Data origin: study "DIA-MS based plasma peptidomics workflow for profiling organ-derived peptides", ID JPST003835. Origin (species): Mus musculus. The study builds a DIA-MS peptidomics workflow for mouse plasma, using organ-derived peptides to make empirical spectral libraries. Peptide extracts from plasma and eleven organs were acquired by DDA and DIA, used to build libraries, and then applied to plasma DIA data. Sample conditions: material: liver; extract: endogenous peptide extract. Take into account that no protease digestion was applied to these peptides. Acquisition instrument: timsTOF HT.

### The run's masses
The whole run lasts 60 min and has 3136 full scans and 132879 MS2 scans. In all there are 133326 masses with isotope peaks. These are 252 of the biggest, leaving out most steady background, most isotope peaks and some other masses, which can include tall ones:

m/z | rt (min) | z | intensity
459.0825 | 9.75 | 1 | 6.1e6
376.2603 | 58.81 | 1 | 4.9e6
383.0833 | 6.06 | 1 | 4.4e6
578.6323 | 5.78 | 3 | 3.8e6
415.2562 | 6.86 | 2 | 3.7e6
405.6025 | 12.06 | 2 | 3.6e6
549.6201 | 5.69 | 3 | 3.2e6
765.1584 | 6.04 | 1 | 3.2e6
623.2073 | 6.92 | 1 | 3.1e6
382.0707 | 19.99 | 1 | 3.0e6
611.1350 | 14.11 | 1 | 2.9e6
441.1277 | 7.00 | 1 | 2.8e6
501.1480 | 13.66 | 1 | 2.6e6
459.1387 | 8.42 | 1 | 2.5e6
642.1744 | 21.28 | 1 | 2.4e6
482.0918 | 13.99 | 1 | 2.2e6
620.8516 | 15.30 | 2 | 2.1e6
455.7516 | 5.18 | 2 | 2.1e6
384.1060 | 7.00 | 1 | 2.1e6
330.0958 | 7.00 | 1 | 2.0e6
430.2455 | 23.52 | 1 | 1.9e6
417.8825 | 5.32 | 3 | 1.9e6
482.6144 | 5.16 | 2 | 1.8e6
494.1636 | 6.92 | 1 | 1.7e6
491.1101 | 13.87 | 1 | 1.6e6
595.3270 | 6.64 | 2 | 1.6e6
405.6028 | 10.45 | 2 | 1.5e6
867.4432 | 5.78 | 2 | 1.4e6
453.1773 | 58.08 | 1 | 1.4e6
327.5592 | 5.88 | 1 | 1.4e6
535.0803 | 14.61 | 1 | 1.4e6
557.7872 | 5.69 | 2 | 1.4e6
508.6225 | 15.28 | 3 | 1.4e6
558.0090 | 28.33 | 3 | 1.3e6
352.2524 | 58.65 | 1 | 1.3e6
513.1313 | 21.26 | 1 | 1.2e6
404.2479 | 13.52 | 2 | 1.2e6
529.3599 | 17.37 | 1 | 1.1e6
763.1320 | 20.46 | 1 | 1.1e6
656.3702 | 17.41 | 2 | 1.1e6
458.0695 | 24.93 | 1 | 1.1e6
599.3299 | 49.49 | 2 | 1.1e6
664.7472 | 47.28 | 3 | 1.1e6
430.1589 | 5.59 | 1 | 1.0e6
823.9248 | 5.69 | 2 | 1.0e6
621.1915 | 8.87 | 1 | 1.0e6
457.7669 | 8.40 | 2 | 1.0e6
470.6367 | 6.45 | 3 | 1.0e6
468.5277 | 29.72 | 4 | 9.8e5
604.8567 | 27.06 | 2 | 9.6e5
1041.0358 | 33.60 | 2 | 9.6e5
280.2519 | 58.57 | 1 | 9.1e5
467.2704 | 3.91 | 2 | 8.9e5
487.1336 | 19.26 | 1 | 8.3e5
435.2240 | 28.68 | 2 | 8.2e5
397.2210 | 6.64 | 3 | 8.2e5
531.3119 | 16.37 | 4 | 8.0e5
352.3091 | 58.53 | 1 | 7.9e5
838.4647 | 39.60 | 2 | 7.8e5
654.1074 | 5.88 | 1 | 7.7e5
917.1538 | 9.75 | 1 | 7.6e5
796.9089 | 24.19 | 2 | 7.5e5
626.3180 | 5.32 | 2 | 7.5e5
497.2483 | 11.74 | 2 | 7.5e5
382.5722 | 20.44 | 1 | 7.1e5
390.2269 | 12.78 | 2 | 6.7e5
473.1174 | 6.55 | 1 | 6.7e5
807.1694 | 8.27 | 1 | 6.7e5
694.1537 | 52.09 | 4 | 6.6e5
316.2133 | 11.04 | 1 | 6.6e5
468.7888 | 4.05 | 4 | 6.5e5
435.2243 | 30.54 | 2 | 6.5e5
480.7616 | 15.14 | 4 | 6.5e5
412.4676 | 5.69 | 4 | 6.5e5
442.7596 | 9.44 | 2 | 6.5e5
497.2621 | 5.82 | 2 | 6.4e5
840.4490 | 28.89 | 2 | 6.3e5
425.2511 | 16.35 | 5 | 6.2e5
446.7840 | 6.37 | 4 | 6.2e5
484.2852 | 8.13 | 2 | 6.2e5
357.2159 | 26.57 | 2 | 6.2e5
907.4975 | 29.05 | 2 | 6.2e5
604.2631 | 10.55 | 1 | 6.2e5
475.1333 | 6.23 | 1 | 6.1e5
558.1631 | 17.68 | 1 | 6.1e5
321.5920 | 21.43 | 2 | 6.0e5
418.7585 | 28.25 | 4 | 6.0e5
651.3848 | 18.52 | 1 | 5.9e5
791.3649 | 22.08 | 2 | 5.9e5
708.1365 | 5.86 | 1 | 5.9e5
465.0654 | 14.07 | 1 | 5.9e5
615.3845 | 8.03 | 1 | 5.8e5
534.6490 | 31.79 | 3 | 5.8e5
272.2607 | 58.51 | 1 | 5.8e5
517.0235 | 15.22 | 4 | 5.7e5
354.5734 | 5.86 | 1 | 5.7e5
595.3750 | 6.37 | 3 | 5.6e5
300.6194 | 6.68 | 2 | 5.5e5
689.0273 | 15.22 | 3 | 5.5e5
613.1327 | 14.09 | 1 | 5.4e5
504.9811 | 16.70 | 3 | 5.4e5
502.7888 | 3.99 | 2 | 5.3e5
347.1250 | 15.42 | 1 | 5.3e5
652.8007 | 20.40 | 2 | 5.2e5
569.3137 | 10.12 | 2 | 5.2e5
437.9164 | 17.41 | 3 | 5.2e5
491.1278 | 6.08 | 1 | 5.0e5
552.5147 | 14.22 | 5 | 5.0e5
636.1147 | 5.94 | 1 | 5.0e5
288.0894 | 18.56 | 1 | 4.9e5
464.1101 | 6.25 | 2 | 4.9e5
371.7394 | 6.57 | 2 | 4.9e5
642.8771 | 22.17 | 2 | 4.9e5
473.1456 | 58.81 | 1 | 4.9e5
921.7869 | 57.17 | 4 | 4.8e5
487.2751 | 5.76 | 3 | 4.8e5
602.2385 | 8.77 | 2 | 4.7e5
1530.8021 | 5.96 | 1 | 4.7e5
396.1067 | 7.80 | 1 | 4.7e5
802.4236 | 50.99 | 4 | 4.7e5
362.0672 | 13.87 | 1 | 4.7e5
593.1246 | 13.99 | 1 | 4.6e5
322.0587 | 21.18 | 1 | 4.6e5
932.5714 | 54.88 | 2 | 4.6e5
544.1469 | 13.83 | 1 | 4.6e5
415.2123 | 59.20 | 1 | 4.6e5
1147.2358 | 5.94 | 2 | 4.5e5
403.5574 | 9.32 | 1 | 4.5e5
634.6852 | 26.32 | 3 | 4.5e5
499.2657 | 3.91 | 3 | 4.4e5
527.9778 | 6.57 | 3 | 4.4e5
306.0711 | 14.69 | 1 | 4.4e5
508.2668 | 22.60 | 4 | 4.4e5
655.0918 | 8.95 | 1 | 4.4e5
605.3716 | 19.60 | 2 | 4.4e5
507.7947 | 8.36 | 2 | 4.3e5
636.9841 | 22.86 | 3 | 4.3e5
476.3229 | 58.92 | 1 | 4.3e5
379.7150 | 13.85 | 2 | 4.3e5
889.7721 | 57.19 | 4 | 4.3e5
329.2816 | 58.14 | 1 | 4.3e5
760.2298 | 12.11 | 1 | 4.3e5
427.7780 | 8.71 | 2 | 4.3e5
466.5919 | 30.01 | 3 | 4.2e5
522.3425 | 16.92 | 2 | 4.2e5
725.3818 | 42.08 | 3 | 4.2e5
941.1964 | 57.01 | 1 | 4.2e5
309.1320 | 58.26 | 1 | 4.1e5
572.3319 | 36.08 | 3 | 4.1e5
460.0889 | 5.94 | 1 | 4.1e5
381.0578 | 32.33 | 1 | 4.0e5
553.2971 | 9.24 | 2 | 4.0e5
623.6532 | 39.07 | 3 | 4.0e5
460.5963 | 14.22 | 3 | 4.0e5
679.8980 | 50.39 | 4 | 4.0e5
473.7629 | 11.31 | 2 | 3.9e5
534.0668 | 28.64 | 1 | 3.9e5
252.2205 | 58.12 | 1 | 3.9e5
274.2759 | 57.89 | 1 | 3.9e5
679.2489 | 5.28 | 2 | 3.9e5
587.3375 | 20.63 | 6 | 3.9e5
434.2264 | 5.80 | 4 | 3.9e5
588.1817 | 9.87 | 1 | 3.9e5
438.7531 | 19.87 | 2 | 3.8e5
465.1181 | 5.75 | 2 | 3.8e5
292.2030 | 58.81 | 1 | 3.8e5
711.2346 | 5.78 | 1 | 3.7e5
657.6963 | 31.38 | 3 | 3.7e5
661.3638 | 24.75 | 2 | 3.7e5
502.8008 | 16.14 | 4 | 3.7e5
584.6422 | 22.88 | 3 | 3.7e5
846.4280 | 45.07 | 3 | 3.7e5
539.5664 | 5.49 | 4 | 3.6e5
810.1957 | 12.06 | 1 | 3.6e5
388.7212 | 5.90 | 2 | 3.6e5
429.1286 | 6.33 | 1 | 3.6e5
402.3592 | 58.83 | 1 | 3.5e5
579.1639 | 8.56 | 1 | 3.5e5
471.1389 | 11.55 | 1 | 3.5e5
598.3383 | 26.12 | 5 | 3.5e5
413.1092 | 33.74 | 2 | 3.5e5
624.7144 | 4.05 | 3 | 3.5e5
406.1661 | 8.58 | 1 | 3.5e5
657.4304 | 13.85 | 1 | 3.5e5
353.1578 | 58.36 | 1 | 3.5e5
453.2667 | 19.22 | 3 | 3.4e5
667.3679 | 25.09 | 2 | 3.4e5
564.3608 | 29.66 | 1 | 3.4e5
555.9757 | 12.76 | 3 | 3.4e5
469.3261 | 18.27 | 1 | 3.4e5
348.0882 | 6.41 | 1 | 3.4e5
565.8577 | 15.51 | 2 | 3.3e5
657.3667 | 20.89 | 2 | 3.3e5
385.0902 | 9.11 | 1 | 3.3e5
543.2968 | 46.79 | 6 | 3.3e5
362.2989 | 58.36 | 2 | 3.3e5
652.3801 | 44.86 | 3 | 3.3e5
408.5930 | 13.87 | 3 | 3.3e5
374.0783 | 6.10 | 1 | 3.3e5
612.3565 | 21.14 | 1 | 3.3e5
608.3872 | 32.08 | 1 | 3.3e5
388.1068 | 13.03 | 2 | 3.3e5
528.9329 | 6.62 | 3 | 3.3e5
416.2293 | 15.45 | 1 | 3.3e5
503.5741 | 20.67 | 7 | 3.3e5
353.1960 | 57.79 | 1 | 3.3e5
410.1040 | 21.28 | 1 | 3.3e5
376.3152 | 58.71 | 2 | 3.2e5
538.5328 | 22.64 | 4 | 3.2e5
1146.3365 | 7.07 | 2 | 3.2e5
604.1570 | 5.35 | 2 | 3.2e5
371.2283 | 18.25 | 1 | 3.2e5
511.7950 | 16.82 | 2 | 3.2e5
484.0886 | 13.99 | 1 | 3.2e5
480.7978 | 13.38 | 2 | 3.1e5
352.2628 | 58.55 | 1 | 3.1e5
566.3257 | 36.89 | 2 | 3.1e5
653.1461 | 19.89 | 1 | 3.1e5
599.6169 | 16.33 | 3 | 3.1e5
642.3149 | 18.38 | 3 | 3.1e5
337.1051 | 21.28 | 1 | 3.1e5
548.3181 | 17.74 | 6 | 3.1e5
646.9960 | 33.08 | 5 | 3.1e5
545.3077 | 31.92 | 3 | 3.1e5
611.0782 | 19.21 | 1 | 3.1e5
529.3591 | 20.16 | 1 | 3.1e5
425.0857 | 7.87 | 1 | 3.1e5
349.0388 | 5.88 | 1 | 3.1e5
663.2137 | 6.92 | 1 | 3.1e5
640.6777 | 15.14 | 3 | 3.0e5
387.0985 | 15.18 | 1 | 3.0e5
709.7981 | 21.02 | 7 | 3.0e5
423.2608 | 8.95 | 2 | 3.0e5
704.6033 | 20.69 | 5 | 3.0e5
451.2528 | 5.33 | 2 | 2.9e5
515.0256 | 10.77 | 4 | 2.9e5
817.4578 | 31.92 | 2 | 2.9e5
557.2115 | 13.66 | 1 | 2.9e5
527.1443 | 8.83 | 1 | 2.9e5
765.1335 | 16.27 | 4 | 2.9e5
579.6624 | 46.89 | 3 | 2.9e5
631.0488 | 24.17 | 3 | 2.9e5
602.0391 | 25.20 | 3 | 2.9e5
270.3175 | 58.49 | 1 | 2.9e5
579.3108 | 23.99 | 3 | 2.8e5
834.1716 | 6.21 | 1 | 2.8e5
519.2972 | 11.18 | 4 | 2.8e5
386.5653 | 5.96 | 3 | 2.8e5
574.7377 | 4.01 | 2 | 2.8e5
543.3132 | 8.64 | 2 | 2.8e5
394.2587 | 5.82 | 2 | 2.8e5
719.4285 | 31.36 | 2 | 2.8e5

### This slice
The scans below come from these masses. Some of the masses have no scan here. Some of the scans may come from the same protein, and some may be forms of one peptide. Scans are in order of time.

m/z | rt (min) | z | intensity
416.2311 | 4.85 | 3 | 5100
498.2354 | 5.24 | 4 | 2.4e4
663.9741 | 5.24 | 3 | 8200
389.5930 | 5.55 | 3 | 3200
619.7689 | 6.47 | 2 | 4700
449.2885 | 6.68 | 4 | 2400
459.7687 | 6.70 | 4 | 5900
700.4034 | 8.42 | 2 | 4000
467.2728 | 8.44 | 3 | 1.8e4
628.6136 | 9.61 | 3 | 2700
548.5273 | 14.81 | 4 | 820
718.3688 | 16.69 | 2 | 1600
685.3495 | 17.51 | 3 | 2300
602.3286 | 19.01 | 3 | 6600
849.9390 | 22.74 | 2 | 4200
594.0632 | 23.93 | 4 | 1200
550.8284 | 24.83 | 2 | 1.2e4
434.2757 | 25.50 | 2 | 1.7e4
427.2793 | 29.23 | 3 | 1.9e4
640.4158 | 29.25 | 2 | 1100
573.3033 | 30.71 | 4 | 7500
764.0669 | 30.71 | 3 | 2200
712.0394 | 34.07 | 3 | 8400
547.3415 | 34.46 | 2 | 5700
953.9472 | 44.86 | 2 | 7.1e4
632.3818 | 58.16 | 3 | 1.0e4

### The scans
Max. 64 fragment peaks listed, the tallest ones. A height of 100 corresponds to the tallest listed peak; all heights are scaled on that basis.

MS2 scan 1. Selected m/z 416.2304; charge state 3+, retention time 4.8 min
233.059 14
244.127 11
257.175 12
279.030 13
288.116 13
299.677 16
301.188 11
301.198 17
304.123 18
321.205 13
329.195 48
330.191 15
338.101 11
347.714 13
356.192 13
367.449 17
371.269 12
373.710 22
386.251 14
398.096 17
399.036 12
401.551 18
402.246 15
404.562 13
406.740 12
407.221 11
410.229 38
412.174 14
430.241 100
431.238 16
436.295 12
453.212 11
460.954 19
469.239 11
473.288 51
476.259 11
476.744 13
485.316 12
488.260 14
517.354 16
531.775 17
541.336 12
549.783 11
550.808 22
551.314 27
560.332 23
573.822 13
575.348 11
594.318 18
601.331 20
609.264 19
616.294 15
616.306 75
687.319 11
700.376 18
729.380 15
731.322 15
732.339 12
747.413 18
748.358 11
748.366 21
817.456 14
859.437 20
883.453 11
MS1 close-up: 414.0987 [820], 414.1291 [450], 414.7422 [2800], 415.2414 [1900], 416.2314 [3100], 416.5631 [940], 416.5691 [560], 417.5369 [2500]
Best match: RTATADDKKLQ
Estimated confidence: near certain
From: Transcription factor BTF3 (Btf3, Q64152) (or a close relative)
Peaks accounted for:
a3: 301.198
b3: 329.195
y6++: 373.710
a4: 402.246
precursor-H2O+++: 410.229
b4: 430.241
b10++: 550.808
b10++ M+1: 551.314
b6: 616.306
y6-NH3: 729.380
b7: 731.322
y7: 817.456
b8: 859.437

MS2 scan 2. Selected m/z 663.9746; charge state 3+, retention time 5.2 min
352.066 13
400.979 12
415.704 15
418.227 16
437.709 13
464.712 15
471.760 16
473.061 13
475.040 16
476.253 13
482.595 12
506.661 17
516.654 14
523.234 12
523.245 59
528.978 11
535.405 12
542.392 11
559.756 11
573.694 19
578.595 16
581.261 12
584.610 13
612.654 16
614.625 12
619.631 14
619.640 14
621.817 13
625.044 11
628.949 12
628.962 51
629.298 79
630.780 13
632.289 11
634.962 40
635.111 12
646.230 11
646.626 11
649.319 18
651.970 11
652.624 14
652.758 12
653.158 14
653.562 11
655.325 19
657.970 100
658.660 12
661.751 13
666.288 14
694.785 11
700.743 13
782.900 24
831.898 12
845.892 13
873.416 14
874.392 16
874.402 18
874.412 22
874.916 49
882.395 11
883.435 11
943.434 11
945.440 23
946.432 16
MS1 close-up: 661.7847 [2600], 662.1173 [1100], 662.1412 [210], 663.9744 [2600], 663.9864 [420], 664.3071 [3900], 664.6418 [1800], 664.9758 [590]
Best match: ARETKEDDTAGTRMQGHS
Estimated confidence: very likely
From: Dihydropyrimidinase (Dpys, Q9EQF5)
Peaks accounted for:
b7++: 415.704
y10++: 523.245
b12-H2O++: 629.298
precursor-H2O+++: 657.970
b15++: 845.892
b16++: 874.402
b8: 945.440

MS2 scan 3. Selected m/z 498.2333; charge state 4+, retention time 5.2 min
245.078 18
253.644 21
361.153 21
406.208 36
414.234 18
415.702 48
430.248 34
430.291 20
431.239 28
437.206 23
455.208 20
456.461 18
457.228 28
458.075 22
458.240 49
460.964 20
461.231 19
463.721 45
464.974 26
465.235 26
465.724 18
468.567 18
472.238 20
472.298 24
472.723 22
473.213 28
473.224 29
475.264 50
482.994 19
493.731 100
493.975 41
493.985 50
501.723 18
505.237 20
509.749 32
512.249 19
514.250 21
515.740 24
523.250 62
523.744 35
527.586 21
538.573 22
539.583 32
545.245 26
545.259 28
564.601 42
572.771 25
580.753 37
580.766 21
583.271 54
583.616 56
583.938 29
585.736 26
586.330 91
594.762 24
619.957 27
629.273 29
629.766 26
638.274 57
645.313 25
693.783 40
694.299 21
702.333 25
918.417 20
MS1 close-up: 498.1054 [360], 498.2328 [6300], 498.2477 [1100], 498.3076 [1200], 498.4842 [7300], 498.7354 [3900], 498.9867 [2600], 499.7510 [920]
Best match: ARETKEDDTAGTRMQGHS
Estimated confidence: near certain
From: Dihydropyrimidinase (Dpys, Q9EQF5)
Peaks accounted for:
internal-ED: 245.078
b7++: 415.702
y8++: 437.206
b4: 458.240
y9-H2O++: 463.721
y9++: 472.723
b8++: 473.213
precursor-H2O++++: 493.731
precursor-NH3++++: 493.975
precursor-H2O++++ M+1: 493.985
y10-H2O++: 514.250
y10++: 523.250
b9++: 523.744
y15+++: 545.245
y11++: 580.753
b16+++: 583.271
b5: 586.330
y12-H2O++: 629.273
y12-NH3++: 629.766
y12++: 638.274
y13-H2O++: 693.783

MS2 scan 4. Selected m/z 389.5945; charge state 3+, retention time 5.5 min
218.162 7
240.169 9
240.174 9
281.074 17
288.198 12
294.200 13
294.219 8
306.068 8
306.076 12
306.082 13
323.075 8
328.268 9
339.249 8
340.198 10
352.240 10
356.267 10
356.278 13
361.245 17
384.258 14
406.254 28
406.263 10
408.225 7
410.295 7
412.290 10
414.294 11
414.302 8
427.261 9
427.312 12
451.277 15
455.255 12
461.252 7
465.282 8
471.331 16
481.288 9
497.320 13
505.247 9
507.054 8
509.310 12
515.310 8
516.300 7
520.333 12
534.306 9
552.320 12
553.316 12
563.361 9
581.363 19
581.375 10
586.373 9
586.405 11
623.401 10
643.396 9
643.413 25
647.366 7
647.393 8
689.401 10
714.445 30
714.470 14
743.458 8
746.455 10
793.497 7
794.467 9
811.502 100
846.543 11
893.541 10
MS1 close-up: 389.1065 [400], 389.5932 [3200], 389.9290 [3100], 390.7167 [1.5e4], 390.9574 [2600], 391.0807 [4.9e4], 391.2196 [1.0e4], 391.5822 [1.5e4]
Best match: KKVPAGPKTLK
Estimated confidence: near certain
From: Large ribosomal subunit protein uL30 (Rpl7, P14148)
Peaks accounted for:
b2-NH3: 240.169
a3: 328.268
b3: 356.267
y3: 361.245
y8++: 406.254
y4-H2O: 471.331
b6-H2O: 563.361
b6: 581.375
y6: 643.413
y7: 714.445
y8-H2O: 793.497
y8: 811.502
y9-NH3: 893.541

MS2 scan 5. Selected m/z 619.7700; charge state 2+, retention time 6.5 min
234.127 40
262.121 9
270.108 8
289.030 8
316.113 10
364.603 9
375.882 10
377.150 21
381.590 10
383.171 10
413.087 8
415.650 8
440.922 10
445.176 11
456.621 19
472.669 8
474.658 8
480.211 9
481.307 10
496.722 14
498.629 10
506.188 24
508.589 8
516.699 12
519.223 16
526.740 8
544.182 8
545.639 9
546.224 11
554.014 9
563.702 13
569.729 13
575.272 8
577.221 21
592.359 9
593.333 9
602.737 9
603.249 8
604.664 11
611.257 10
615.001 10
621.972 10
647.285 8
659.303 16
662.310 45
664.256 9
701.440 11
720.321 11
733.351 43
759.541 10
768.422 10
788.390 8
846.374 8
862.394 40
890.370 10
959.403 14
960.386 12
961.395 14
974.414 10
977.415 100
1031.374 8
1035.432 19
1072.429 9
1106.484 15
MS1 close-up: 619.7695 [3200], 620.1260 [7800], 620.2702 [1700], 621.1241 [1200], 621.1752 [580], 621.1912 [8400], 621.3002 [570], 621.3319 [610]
Best match: NFDEASKNEAN
Estimated confidence: near certain
From: Transcription factor BTF3 (Btf3, Q64152) (or a close relative)
Peaks accounted for:
a2: 234.127
b2: 262.121
y3-NH3: 316.113
b3: 377.150
y9-H2O++: 480.211
b4: 506.188
y5: 575.272
b5: 577.221
precursor-NH3++: 611.257
y6: 662.310
b6: 664.256
y7: 733.351
y8: 862.394
y9-H2O: 959.403
y9-NH3: 960.386
y9-NH3 M+1: 961.395
y9: 977.415
b9: 1035.432
b10: 1106.484

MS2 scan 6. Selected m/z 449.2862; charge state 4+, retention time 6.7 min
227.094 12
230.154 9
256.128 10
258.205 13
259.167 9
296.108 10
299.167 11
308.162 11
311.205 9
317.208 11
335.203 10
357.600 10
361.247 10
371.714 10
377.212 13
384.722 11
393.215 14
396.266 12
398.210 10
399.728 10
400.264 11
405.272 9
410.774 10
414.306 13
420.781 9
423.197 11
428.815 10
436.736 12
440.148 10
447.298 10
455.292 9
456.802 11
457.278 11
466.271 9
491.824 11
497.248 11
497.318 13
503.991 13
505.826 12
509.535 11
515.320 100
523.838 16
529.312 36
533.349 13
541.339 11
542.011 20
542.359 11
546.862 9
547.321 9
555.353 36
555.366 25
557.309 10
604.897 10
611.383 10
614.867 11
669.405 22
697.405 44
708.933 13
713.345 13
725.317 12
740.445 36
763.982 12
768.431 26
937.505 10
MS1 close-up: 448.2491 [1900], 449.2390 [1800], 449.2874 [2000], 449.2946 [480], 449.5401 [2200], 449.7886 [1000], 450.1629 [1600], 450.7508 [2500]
Best match: AVPEKKKKVATVPGTLK
Estimated confidence: very likely
From: Large ribosomal subunit protein uL30 (Rpl7, P14148)
Peaks accounted for:
y3: 361.247
b8++: 455.292
y5: 515.320
y15+++: 542.011
b14-NH3++: 708.933
y14++: 763.982

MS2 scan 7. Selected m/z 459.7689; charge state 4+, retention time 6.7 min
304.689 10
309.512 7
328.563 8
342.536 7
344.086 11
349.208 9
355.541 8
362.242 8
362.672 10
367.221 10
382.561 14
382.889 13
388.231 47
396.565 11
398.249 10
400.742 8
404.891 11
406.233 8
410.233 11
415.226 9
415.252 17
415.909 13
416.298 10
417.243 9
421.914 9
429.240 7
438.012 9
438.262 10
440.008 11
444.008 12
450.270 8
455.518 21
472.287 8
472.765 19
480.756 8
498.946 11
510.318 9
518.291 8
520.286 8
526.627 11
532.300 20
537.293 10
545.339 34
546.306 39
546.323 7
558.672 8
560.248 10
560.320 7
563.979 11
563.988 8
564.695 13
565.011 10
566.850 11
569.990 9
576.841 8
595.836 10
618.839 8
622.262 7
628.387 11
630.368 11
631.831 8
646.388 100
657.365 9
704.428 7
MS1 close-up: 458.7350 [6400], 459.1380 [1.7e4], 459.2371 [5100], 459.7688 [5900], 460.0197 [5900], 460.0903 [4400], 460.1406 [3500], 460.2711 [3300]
Best match: SGKRKSGKDFVTERLK
Estimated confidence: very likely
From: Phosphomevalonate kinase (Pmvk, Q9D1G2)
Peaks accounted for:
b8++: 415.252
y3: 416.298
precursor-NH3++++: 455.518
b9++: 472.765
b10-H2O++: 537.293
y4: 545.339
b10++: 546.306
b15+++: 563.988
b11++: 595.836
y5-H2O: 628.387
y11-NH3++: 631.831
y5: 646.388

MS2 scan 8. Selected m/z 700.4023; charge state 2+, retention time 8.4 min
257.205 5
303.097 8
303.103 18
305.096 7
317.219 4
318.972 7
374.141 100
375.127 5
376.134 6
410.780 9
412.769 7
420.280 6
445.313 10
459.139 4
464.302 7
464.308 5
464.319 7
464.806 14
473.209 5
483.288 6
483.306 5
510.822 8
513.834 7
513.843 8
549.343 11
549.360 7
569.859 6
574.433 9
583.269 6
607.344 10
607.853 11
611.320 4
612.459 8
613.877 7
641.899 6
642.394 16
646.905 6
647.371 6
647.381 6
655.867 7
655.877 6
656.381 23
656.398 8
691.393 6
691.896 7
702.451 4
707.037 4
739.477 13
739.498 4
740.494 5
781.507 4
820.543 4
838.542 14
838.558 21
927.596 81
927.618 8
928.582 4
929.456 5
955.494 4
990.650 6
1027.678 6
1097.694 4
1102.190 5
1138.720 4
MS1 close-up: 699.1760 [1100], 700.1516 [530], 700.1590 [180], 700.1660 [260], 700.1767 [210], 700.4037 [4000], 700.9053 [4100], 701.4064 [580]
Best match: [+42.0106]-MEAVPEKKKKVA
Estimated confidence: near certain
From: Large ribosomal subunit protein uL30 (Rpl7, P14148)
Peaks accounted for:
b2: 303.103
y3: 317.219
b3: 374.141
y4: 445.313
y8++: 464.302
b4: 473.209
y9++: 513.834
y10++: 549.360
y11++: 613.877
b11-NH3++: 647.371
b11++: 655.877
precursor-H2O++: 691.393
precursor-NH3++: 691.896
y8: 927.596
b8: 955.494
y10: 1097.694

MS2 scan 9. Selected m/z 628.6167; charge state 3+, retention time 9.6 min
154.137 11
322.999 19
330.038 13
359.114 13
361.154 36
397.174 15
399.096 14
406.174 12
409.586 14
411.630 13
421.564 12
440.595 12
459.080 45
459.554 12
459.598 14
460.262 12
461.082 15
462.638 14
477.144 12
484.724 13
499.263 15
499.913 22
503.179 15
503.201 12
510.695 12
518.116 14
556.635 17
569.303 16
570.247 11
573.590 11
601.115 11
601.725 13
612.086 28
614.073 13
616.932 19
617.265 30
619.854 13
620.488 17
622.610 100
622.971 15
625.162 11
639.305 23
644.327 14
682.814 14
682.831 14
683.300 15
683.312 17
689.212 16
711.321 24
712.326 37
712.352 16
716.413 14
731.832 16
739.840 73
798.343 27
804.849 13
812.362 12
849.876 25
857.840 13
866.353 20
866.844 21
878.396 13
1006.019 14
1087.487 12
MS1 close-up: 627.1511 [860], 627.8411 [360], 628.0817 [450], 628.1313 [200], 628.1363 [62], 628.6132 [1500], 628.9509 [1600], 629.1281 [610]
Best match: QGGYGGSSSSSSYGSGRRF
Estimated confidence: very likely
From: Heterogeneous nuclear ribonucleoprotein A1 (Hnrnpa1, P49312)
Peaks accounted for:
b4: 406.174
b6-NH3: 503.179
precursor-H2O+++: 622.610
y12++: 639.305
y13++: 682.814
y13++ M+1: 683.312
y14++: 711.321
y15++: 739.840
y16-H2O++: 812.362
y17++: 849.876
y18++: 878.396

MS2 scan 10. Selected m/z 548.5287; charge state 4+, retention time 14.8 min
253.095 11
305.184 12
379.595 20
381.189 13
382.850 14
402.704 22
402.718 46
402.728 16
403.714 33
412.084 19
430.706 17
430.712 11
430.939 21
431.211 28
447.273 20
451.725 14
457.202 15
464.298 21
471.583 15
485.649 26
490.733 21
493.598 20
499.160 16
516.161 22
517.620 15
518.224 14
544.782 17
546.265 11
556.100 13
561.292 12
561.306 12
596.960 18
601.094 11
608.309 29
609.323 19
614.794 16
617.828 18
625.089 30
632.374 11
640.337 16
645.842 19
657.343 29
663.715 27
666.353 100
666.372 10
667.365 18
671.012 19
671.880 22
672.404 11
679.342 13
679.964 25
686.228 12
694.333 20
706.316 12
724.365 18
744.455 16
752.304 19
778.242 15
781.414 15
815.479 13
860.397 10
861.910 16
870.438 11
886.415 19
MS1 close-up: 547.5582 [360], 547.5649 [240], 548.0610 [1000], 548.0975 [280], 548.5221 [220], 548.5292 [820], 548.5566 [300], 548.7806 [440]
Best match: HQTIQHDPLTTDLRSSADR
Estimated confidence: very likely
From: CXXC-type zinc finger protein 1 (Cxxc1, Q9CWW7)
Peaks accounted for:
y7++: 402.718
b7++: 430.706
internal-LTTD: 431.211
y8-NH3++: 451.725
y5-NH3: 518.224
y10++: 561.292
b5: 608.309
y11++: 617.828
y12-H2O++: 657.343
y12++: 666.353
b12++: 694.333
b7: 860.397

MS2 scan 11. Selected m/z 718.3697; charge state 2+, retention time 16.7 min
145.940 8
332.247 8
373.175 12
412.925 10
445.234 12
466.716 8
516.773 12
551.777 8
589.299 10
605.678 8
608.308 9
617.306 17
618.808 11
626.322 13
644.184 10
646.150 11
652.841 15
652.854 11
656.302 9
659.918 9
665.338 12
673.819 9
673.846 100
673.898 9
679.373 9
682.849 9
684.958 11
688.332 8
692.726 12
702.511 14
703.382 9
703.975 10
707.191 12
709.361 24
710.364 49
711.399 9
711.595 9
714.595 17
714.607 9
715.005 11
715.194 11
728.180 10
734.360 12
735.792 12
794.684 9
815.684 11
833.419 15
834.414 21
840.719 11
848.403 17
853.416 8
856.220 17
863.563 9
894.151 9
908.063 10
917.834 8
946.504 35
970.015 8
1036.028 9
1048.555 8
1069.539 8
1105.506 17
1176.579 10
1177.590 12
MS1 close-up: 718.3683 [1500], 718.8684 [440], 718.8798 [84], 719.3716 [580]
Best match: MKETIMNQEKLA
Estimated confidence: near certain
From: Transcription factor BTF3 (Btf3, Q64152)
Peaks accounted for:
b10++: 617.306
y11++: 652.854
b11-NH3++: 665.338
b11++: 673.846
precursor-H2O++: 709.361
b6: 734.360
y7: 833.419
b7: 848.403
y8: 946.504
b9: 1105.506

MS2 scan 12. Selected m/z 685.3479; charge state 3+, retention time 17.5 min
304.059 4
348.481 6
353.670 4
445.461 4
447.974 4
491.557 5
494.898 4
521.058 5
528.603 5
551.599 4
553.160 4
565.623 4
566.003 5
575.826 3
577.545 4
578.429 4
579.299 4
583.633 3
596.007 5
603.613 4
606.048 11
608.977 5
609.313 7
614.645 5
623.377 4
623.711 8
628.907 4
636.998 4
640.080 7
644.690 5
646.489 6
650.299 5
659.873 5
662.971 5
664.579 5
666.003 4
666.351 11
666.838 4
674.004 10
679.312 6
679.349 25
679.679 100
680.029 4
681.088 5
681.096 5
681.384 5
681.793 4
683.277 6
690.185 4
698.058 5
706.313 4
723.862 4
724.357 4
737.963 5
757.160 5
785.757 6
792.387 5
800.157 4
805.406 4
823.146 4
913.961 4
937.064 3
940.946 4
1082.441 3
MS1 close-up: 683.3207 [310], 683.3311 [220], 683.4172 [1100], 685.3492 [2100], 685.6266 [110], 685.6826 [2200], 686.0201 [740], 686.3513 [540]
Best match: QTIQHDPLTTDLRSSADR
Estimated confidence: toss-up
From: CXXC-type zinc finger protein 1 (Cxxc1, Q9CWW7), if the peptide is right
Peaks accounted for:
y16+++: 608.977
y11-NH3++: 609.313
y12++: 666.351
precursor-H2O+++: 679.349
precursor-NH3+++: 679.679
b6-NH3: 706.313
y13++: 723.862
y14++: 792.387

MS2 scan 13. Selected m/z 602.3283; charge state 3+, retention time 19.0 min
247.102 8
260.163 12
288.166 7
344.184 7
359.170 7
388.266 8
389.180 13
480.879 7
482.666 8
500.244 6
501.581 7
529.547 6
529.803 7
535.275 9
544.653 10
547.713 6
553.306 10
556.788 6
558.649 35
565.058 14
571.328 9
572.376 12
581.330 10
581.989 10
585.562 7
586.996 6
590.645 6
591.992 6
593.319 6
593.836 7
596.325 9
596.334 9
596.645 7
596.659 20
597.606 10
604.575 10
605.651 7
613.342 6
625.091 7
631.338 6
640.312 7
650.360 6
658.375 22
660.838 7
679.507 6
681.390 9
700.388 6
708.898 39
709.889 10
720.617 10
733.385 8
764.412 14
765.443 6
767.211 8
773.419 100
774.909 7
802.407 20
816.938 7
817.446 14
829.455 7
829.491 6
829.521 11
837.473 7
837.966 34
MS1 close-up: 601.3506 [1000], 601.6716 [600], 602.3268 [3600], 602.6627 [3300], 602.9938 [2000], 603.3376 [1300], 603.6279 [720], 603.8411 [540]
Best match: MKETIMNQEKLAKLQ
Estimated confidence: very likely
From: Transcription factor BTF3 (Btf3, Q64152)
Peaks accounted for:
y2: 260.163
internal-ETI: 344.184
b6-NH3++: 359.170
b3: 389.180
y14+++: 558.649
y5: 572.376
y10-NH3++: 593.319
precursor-H2O+++: 596.325
precursor-NH3+++: 596.645
y11++: 658.375
y12-NH3++: 700.388
y12++: 708.898
b13-H2O++: 764.412
b13++: 773.419
y7: 829.521
y14++: 837.473

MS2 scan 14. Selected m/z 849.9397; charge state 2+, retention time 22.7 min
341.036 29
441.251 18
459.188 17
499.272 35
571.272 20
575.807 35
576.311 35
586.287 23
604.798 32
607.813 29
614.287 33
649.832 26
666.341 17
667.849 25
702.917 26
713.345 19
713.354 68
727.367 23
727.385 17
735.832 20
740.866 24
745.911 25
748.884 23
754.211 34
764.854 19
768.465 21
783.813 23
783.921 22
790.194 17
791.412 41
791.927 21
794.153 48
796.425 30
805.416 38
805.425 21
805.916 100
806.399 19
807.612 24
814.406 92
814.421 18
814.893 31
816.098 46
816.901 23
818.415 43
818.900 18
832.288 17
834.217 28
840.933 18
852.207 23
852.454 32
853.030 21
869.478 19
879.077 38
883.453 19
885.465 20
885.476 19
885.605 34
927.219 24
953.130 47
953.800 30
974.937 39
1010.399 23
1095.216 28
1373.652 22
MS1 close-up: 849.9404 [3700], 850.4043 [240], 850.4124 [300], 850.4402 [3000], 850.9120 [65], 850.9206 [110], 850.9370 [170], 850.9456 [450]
Best match: [+42.0106]-SGRVGDLSPKQEEALA
Estimated confidence: very likely
From: SEC14-like protein 2 (Sec14l2, Q99J08)
Peaks accounted for:
b5: 499.272
b11-NH3++: 575.807
b11-NH3++ M+1: 576.311
b6: 614.287
b13++: 713.354
b7: 727.367
b14++: 748.884
b15++: 805.416
b8: 814.406
precursor-H2O++: 840.933
y8: 885.465

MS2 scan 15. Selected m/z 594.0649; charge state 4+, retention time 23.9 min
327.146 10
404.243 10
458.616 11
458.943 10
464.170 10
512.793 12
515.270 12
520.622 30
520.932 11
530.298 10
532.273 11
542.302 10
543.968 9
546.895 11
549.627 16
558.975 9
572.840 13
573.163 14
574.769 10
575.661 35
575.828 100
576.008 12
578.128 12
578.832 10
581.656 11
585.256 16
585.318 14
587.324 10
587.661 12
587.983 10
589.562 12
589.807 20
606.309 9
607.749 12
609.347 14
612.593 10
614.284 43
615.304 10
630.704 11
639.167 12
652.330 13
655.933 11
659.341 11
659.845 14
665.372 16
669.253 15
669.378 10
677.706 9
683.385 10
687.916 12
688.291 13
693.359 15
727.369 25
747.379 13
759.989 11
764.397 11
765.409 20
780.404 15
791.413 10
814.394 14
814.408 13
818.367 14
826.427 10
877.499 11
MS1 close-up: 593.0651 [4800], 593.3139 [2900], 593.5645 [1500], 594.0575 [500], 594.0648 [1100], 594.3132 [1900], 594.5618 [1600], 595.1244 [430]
Relative to scan 14, this peptide measures about 674.37 Da heavier. The peaks in common include scan 14's b6, b7 and b8.
Best match: [+42.0106]-SGRVGDLSPKQEEALAKFREN
Estimated confidence: very likely
From: SEC14-like protein 2 (Sec14l2, Q99J08)
Peaks accounted for:
y14+++: 549.627
y15+++: 587.324
y15+++ M+1: 587.661
precursor-H2O++++: 589.562
precursor-NH3++++: 589.807
b6: 614.284
y5: 693.359
b7: 727.369
y6-NH3: 747.379
y6: 764.397
y13++: 780.404
b8: 814.408
y7: 877.499

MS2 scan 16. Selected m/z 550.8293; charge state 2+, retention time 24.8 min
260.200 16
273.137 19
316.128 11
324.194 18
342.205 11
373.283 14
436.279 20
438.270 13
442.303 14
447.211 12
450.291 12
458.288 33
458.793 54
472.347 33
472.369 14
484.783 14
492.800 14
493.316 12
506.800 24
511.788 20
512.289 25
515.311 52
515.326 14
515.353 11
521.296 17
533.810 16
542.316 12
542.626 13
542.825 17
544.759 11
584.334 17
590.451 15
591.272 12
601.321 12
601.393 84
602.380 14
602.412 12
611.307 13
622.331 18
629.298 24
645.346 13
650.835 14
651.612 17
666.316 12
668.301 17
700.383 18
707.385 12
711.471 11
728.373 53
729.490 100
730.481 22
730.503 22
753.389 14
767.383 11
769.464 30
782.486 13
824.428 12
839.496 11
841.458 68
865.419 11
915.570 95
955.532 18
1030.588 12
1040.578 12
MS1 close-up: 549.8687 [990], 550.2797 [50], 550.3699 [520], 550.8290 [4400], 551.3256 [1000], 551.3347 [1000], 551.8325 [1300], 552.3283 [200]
Best match: ANWKEVLLK
Estimated confidence: near certain
From: SEC14-like protein 2 (Sec14l2, Q99J08)
Peaks accounted for:
y2: 260.200
internal-EVL-H2O: 324.194
internal-EVL: 342.205
y3: 373.283
y7++: 458.288
y4: 472.347
y8-NH3++: 506.800
y8++: 515.311
precursor-NH3++: 542.316
y5: 601.393
b5: 629.298
a6: 700.383
y6-H2O: 711.471
b6: 728.373
y6: 729.490
b7-NH3: 824.428
b7: 841.458
y7: 915.570

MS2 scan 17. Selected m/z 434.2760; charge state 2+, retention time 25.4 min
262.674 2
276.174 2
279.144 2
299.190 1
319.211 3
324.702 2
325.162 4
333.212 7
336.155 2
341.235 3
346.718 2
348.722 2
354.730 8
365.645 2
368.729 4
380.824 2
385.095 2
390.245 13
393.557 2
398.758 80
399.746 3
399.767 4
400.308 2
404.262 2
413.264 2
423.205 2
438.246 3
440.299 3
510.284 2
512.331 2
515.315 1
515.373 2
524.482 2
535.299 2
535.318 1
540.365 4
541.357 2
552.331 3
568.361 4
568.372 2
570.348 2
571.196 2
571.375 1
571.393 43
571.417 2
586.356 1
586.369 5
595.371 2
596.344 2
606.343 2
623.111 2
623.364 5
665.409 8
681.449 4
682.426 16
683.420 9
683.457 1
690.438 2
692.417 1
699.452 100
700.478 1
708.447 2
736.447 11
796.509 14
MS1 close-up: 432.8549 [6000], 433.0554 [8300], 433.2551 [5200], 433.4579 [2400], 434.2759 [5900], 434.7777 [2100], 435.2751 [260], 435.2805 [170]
Best match: APQGRLLI
Estimated confidence: very likely
From: Dihydropyrimidinase (Dpys, Q9EQF5)
Peaks accounted for:
b3-H2O: 279.144
b7++: 368.729
y7-NH3++: 390.245
y7++: 398.758
internal-GRLL: 440.299
b5: 510.284
internal-PQGRL: 552.331
y5: 571.393
a6: 595.371
b6-NH3: 606.343
b6: 623.364
internal-PQGRLL: 665.409
y6-NH3: 682.426
y6: 699.452
b7: 736.447
y7: 796.509

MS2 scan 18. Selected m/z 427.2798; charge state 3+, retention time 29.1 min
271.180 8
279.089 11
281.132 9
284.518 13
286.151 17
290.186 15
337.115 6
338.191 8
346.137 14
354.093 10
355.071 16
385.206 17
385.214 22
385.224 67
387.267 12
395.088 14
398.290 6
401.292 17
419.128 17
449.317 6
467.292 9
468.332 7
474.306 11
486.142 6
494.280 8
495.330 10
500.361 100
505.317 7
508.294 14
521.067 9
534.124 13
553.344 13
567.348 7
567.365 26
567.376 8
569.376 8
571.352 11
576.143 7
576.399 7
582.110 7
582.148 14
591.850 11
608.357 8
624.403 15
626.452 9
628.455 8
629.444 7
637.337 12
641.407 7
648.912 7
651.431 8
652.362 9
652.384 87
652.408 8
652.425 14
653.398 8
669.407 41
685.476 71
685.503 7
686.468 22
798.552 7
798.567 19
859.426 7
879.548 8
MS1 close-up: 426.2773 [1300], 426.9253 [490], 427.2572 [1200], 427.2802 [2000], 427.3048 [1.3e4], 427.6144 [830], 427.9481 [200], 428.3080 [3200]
Best match: [+42.0106]-SRVPLGKVLLR
Estimated confidence: near certain
From: NKAP domain containing 1 (Nkapd1, E9PUQ3)
Peaks accounted for:
y2-NH3: 271.180
b2: 286.151
b3: 385.224
y3: 401.292
internal-PLGKV: 495.330
y4: 500.361
y10-NH3++: 567.376
y5: 628.455
b6: 652.384
y6: 685.476
y7: 798.552
b8: 879.548

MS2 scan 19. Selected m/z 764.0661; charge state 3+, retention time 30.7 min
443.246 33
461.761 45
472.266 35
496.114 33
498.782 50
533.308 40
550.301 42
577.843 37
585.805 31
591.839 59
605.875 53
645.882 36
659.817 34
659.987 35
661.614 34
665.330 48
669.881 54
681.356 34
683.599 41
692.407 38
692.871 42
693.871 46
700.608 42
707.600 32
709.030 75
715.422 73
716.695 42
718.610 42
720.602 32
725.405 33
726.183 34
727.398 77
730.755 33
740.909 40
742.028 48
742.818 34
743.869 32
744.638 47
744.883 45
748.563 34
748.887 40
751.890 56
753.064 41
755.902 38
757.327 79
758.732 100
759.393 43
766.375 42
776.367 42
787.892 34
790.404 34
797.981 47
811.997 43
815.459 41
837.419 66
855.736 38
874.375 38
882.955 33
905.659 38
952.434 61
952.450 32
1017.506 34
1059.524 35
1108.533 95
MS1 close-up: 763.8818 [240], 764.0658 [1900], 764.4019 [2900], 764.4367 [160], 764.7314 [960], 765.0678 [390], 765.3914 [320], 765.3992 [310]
Best match: QRTNPKGTISVGVDATDLFDR
Estimated confidence: very likely
From: DnaJ homolog subfamily C member 11 (Dnajc11, Q5U458)
Peaks accounted for:
b9++: 498.782
y4: 550.301
b11++: 591.839
y5: 665.330
b13++: 669.881
b6: 725.405
b14++: 727.398
y6: 766.375
y7: 837.419
y8: 952.434
y10: 1108.533

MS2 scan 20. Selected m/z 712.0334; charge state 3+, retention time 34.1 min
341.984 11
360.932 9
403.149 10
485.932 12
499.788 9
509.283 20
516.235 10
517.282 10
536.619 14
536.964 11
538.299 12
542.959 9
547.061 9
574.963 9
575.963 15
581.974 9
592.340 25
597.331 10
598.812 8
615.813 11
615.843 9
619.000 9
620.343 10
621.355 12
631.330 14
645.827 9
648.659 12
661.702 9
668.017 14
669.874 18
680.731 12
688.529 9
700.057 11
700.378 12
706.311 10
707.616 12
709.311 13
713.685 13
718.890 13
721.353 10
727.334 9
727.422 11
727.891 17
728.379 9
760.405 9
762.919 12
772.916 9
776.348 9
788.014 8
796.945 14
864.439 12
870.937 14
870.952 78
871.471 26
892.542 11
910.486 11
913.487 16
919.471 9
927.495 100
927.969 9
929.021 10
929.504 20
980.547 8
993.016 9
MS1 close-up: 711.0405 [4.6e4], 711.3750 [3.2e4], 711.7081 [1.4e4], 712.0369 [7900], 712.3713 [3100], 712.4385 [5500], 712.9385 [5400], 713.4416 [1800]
Best match: QRTNPKGTISVGVDATDLFD
Estimated confidence: very likely
From: DnaJ homolog subfamily C member 11 (Dnajc11, Q5U458)
Peaks accounted for:
internal-DATD: 403.149
b12++: 620.343
b13++: 669.874
b14-NH3++: 718.890
b15++: 762.919
b17++: 870.952
b18++: 927.495

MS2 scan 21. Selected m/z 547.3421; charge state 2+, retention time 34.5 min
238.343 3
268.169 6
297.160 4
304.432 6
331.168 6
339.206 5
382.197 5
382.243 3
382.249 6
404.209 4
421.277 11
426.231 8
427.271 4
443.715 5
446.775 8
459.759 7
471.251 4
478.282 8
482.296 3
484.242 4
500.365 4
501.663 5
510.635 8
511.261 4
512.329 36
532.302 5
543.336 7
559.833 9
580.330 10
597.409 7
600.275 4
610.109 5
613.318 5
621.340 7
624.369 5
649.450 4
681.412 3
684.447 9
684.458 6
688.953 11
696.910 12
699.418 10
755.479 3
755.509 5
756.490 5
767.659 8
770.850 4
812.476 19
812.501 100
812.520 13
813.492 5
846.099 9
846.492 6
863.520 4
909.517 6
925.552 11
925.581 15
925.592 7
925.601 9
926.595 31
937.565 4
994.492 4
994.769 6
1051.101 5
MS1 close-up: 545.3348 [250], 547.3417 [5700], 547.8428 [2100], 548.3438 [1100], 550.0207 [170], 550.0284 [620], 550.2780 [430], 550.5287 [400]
Best match: APLGASPRLVL
Estimated confidence: near certain
From: Phosphomevalonate kinase (Pmvk, Q9D1G2)
Peaks accounted for:
internal-PLG: 268.169
b4: 339.206
y4: 500.365
y5: 597.409
y6: 684.447
y7: 755.479
y8: 812.501
b9-NH3: 846.492
b9: 863.520
y9: 925.581

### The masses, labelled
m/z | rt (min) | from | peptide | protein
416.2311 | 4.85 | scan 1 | RTATADDKKLQ | Btf3 (or a close relative)
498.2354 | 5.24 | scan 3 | ARETKEDDTAGTRMQGHS | Dpys
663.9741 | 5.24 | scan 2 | ARETKEDDTAGTRMQGHS | Dpys
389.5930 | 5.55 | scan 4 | KKVPAGPKTLK | Rpl7
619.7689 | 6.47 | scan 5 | NFDEASKNEAN | Btf3 (or a close relative)
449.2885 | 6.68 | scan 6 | AVPEKKKKVATVPGTLK | Rpl7
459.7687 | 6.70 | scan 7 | SGKRKSGKDFVTERLK | Pmvk
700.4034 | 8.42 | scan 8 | [+42.0106]-MEAVPEKKKKVA | Rpl7
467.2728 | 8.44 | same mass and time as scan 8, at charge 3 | [+42.0106]-MEAVPEKKKKVA | Rpl7
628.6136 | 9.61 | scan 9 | QGGYGGSSSSSSYGSGRRF | Hnrnpa1
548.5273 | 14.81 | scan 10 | HQTIQHDPLTTDLRSSADR | Cxxc1
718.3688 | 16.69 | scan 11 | MKETIMNQEKLA | Btf3
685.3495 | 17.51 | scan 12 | QTIQHDPLTTDLRSSADR (uncertain) | Cxxc1, if the peptide is right
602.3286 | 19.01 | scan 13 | MKETIMNQEKLAKLQ | Btf3
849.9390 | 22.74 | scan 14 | [+42.0106]-SGRVGDLSPKQEEALA | Sec14l2
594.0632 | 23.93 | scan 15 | [+42.0106]-SGRVGDLSPKQEEALAKFREN | Sec14l2
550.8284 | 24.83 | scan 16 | ANWKEVLLK | Sec14l2
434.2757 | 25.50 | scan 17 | APQGRLLI | Dpys
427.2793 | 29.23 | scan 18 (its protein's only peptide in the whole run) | [+42.0106]-SRVPLGKVLLR | Nkapd1 (rests on one peptide)
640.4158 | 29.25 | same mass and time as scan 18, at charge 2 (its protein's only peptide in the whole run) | [+42.0106]-SRVPLGKVLLR | Nkapd1 (rests on one peptide)
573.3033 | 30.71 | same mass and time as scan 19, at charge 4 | QRTNPKGTISVGVDATDLFDR | Dnajc11
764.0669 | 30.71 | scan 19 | QRTNPKGTISVGVDATDLFDR | Dnajc11
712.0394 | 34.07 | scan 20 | QRTNPKGTISVGVDATDLFD | Dnajc11
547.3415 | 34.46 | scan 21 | APLGASPRLVL | Pmvk
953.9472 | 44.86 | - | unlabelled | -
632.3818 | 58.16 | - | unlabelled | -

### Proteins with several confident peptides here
- Scans 1, 5, 11 and 13: 4 peptides of Transcription factor BTF3 (Btf3, Q64152). These scans cover residues 43-57, 77-87 and 194-204 of its 204 residues. 2 of the peptides could also come from a close relative.
- Scans 2, 3 and 17: 2 peptides of Dihydropyrimidinase (Dpys, Q9EQF5). These scans cover residues 2-9 and 502-519 of its 519 residues.
- Scans 4, 6 and 8: 3 peptides of Large ribosomal subunit protein uL30 (Rpl7, P14148). These scans cover residues 1-30 of its 270 residues.
- Scans 7 and 21: 2 peptides of Phosphomevalonate kinase (Pmvk, Q9D1G2). These scans cover residues 2-12 and 15-30 of its 192 residues.
- Scans 14, 15 and 16: 3 peptides of SEC14-like protein 2 (Sec14l2, Q99J08). These scans cover residues 2-22 and 222-230 of its 403 residues.
- Scans 19 and 20: 2 peptides of DnaJ homolog subfamily C member 11 (Dnajc11, Q5U458). These scans cover residues 121-141 of its 559 residues.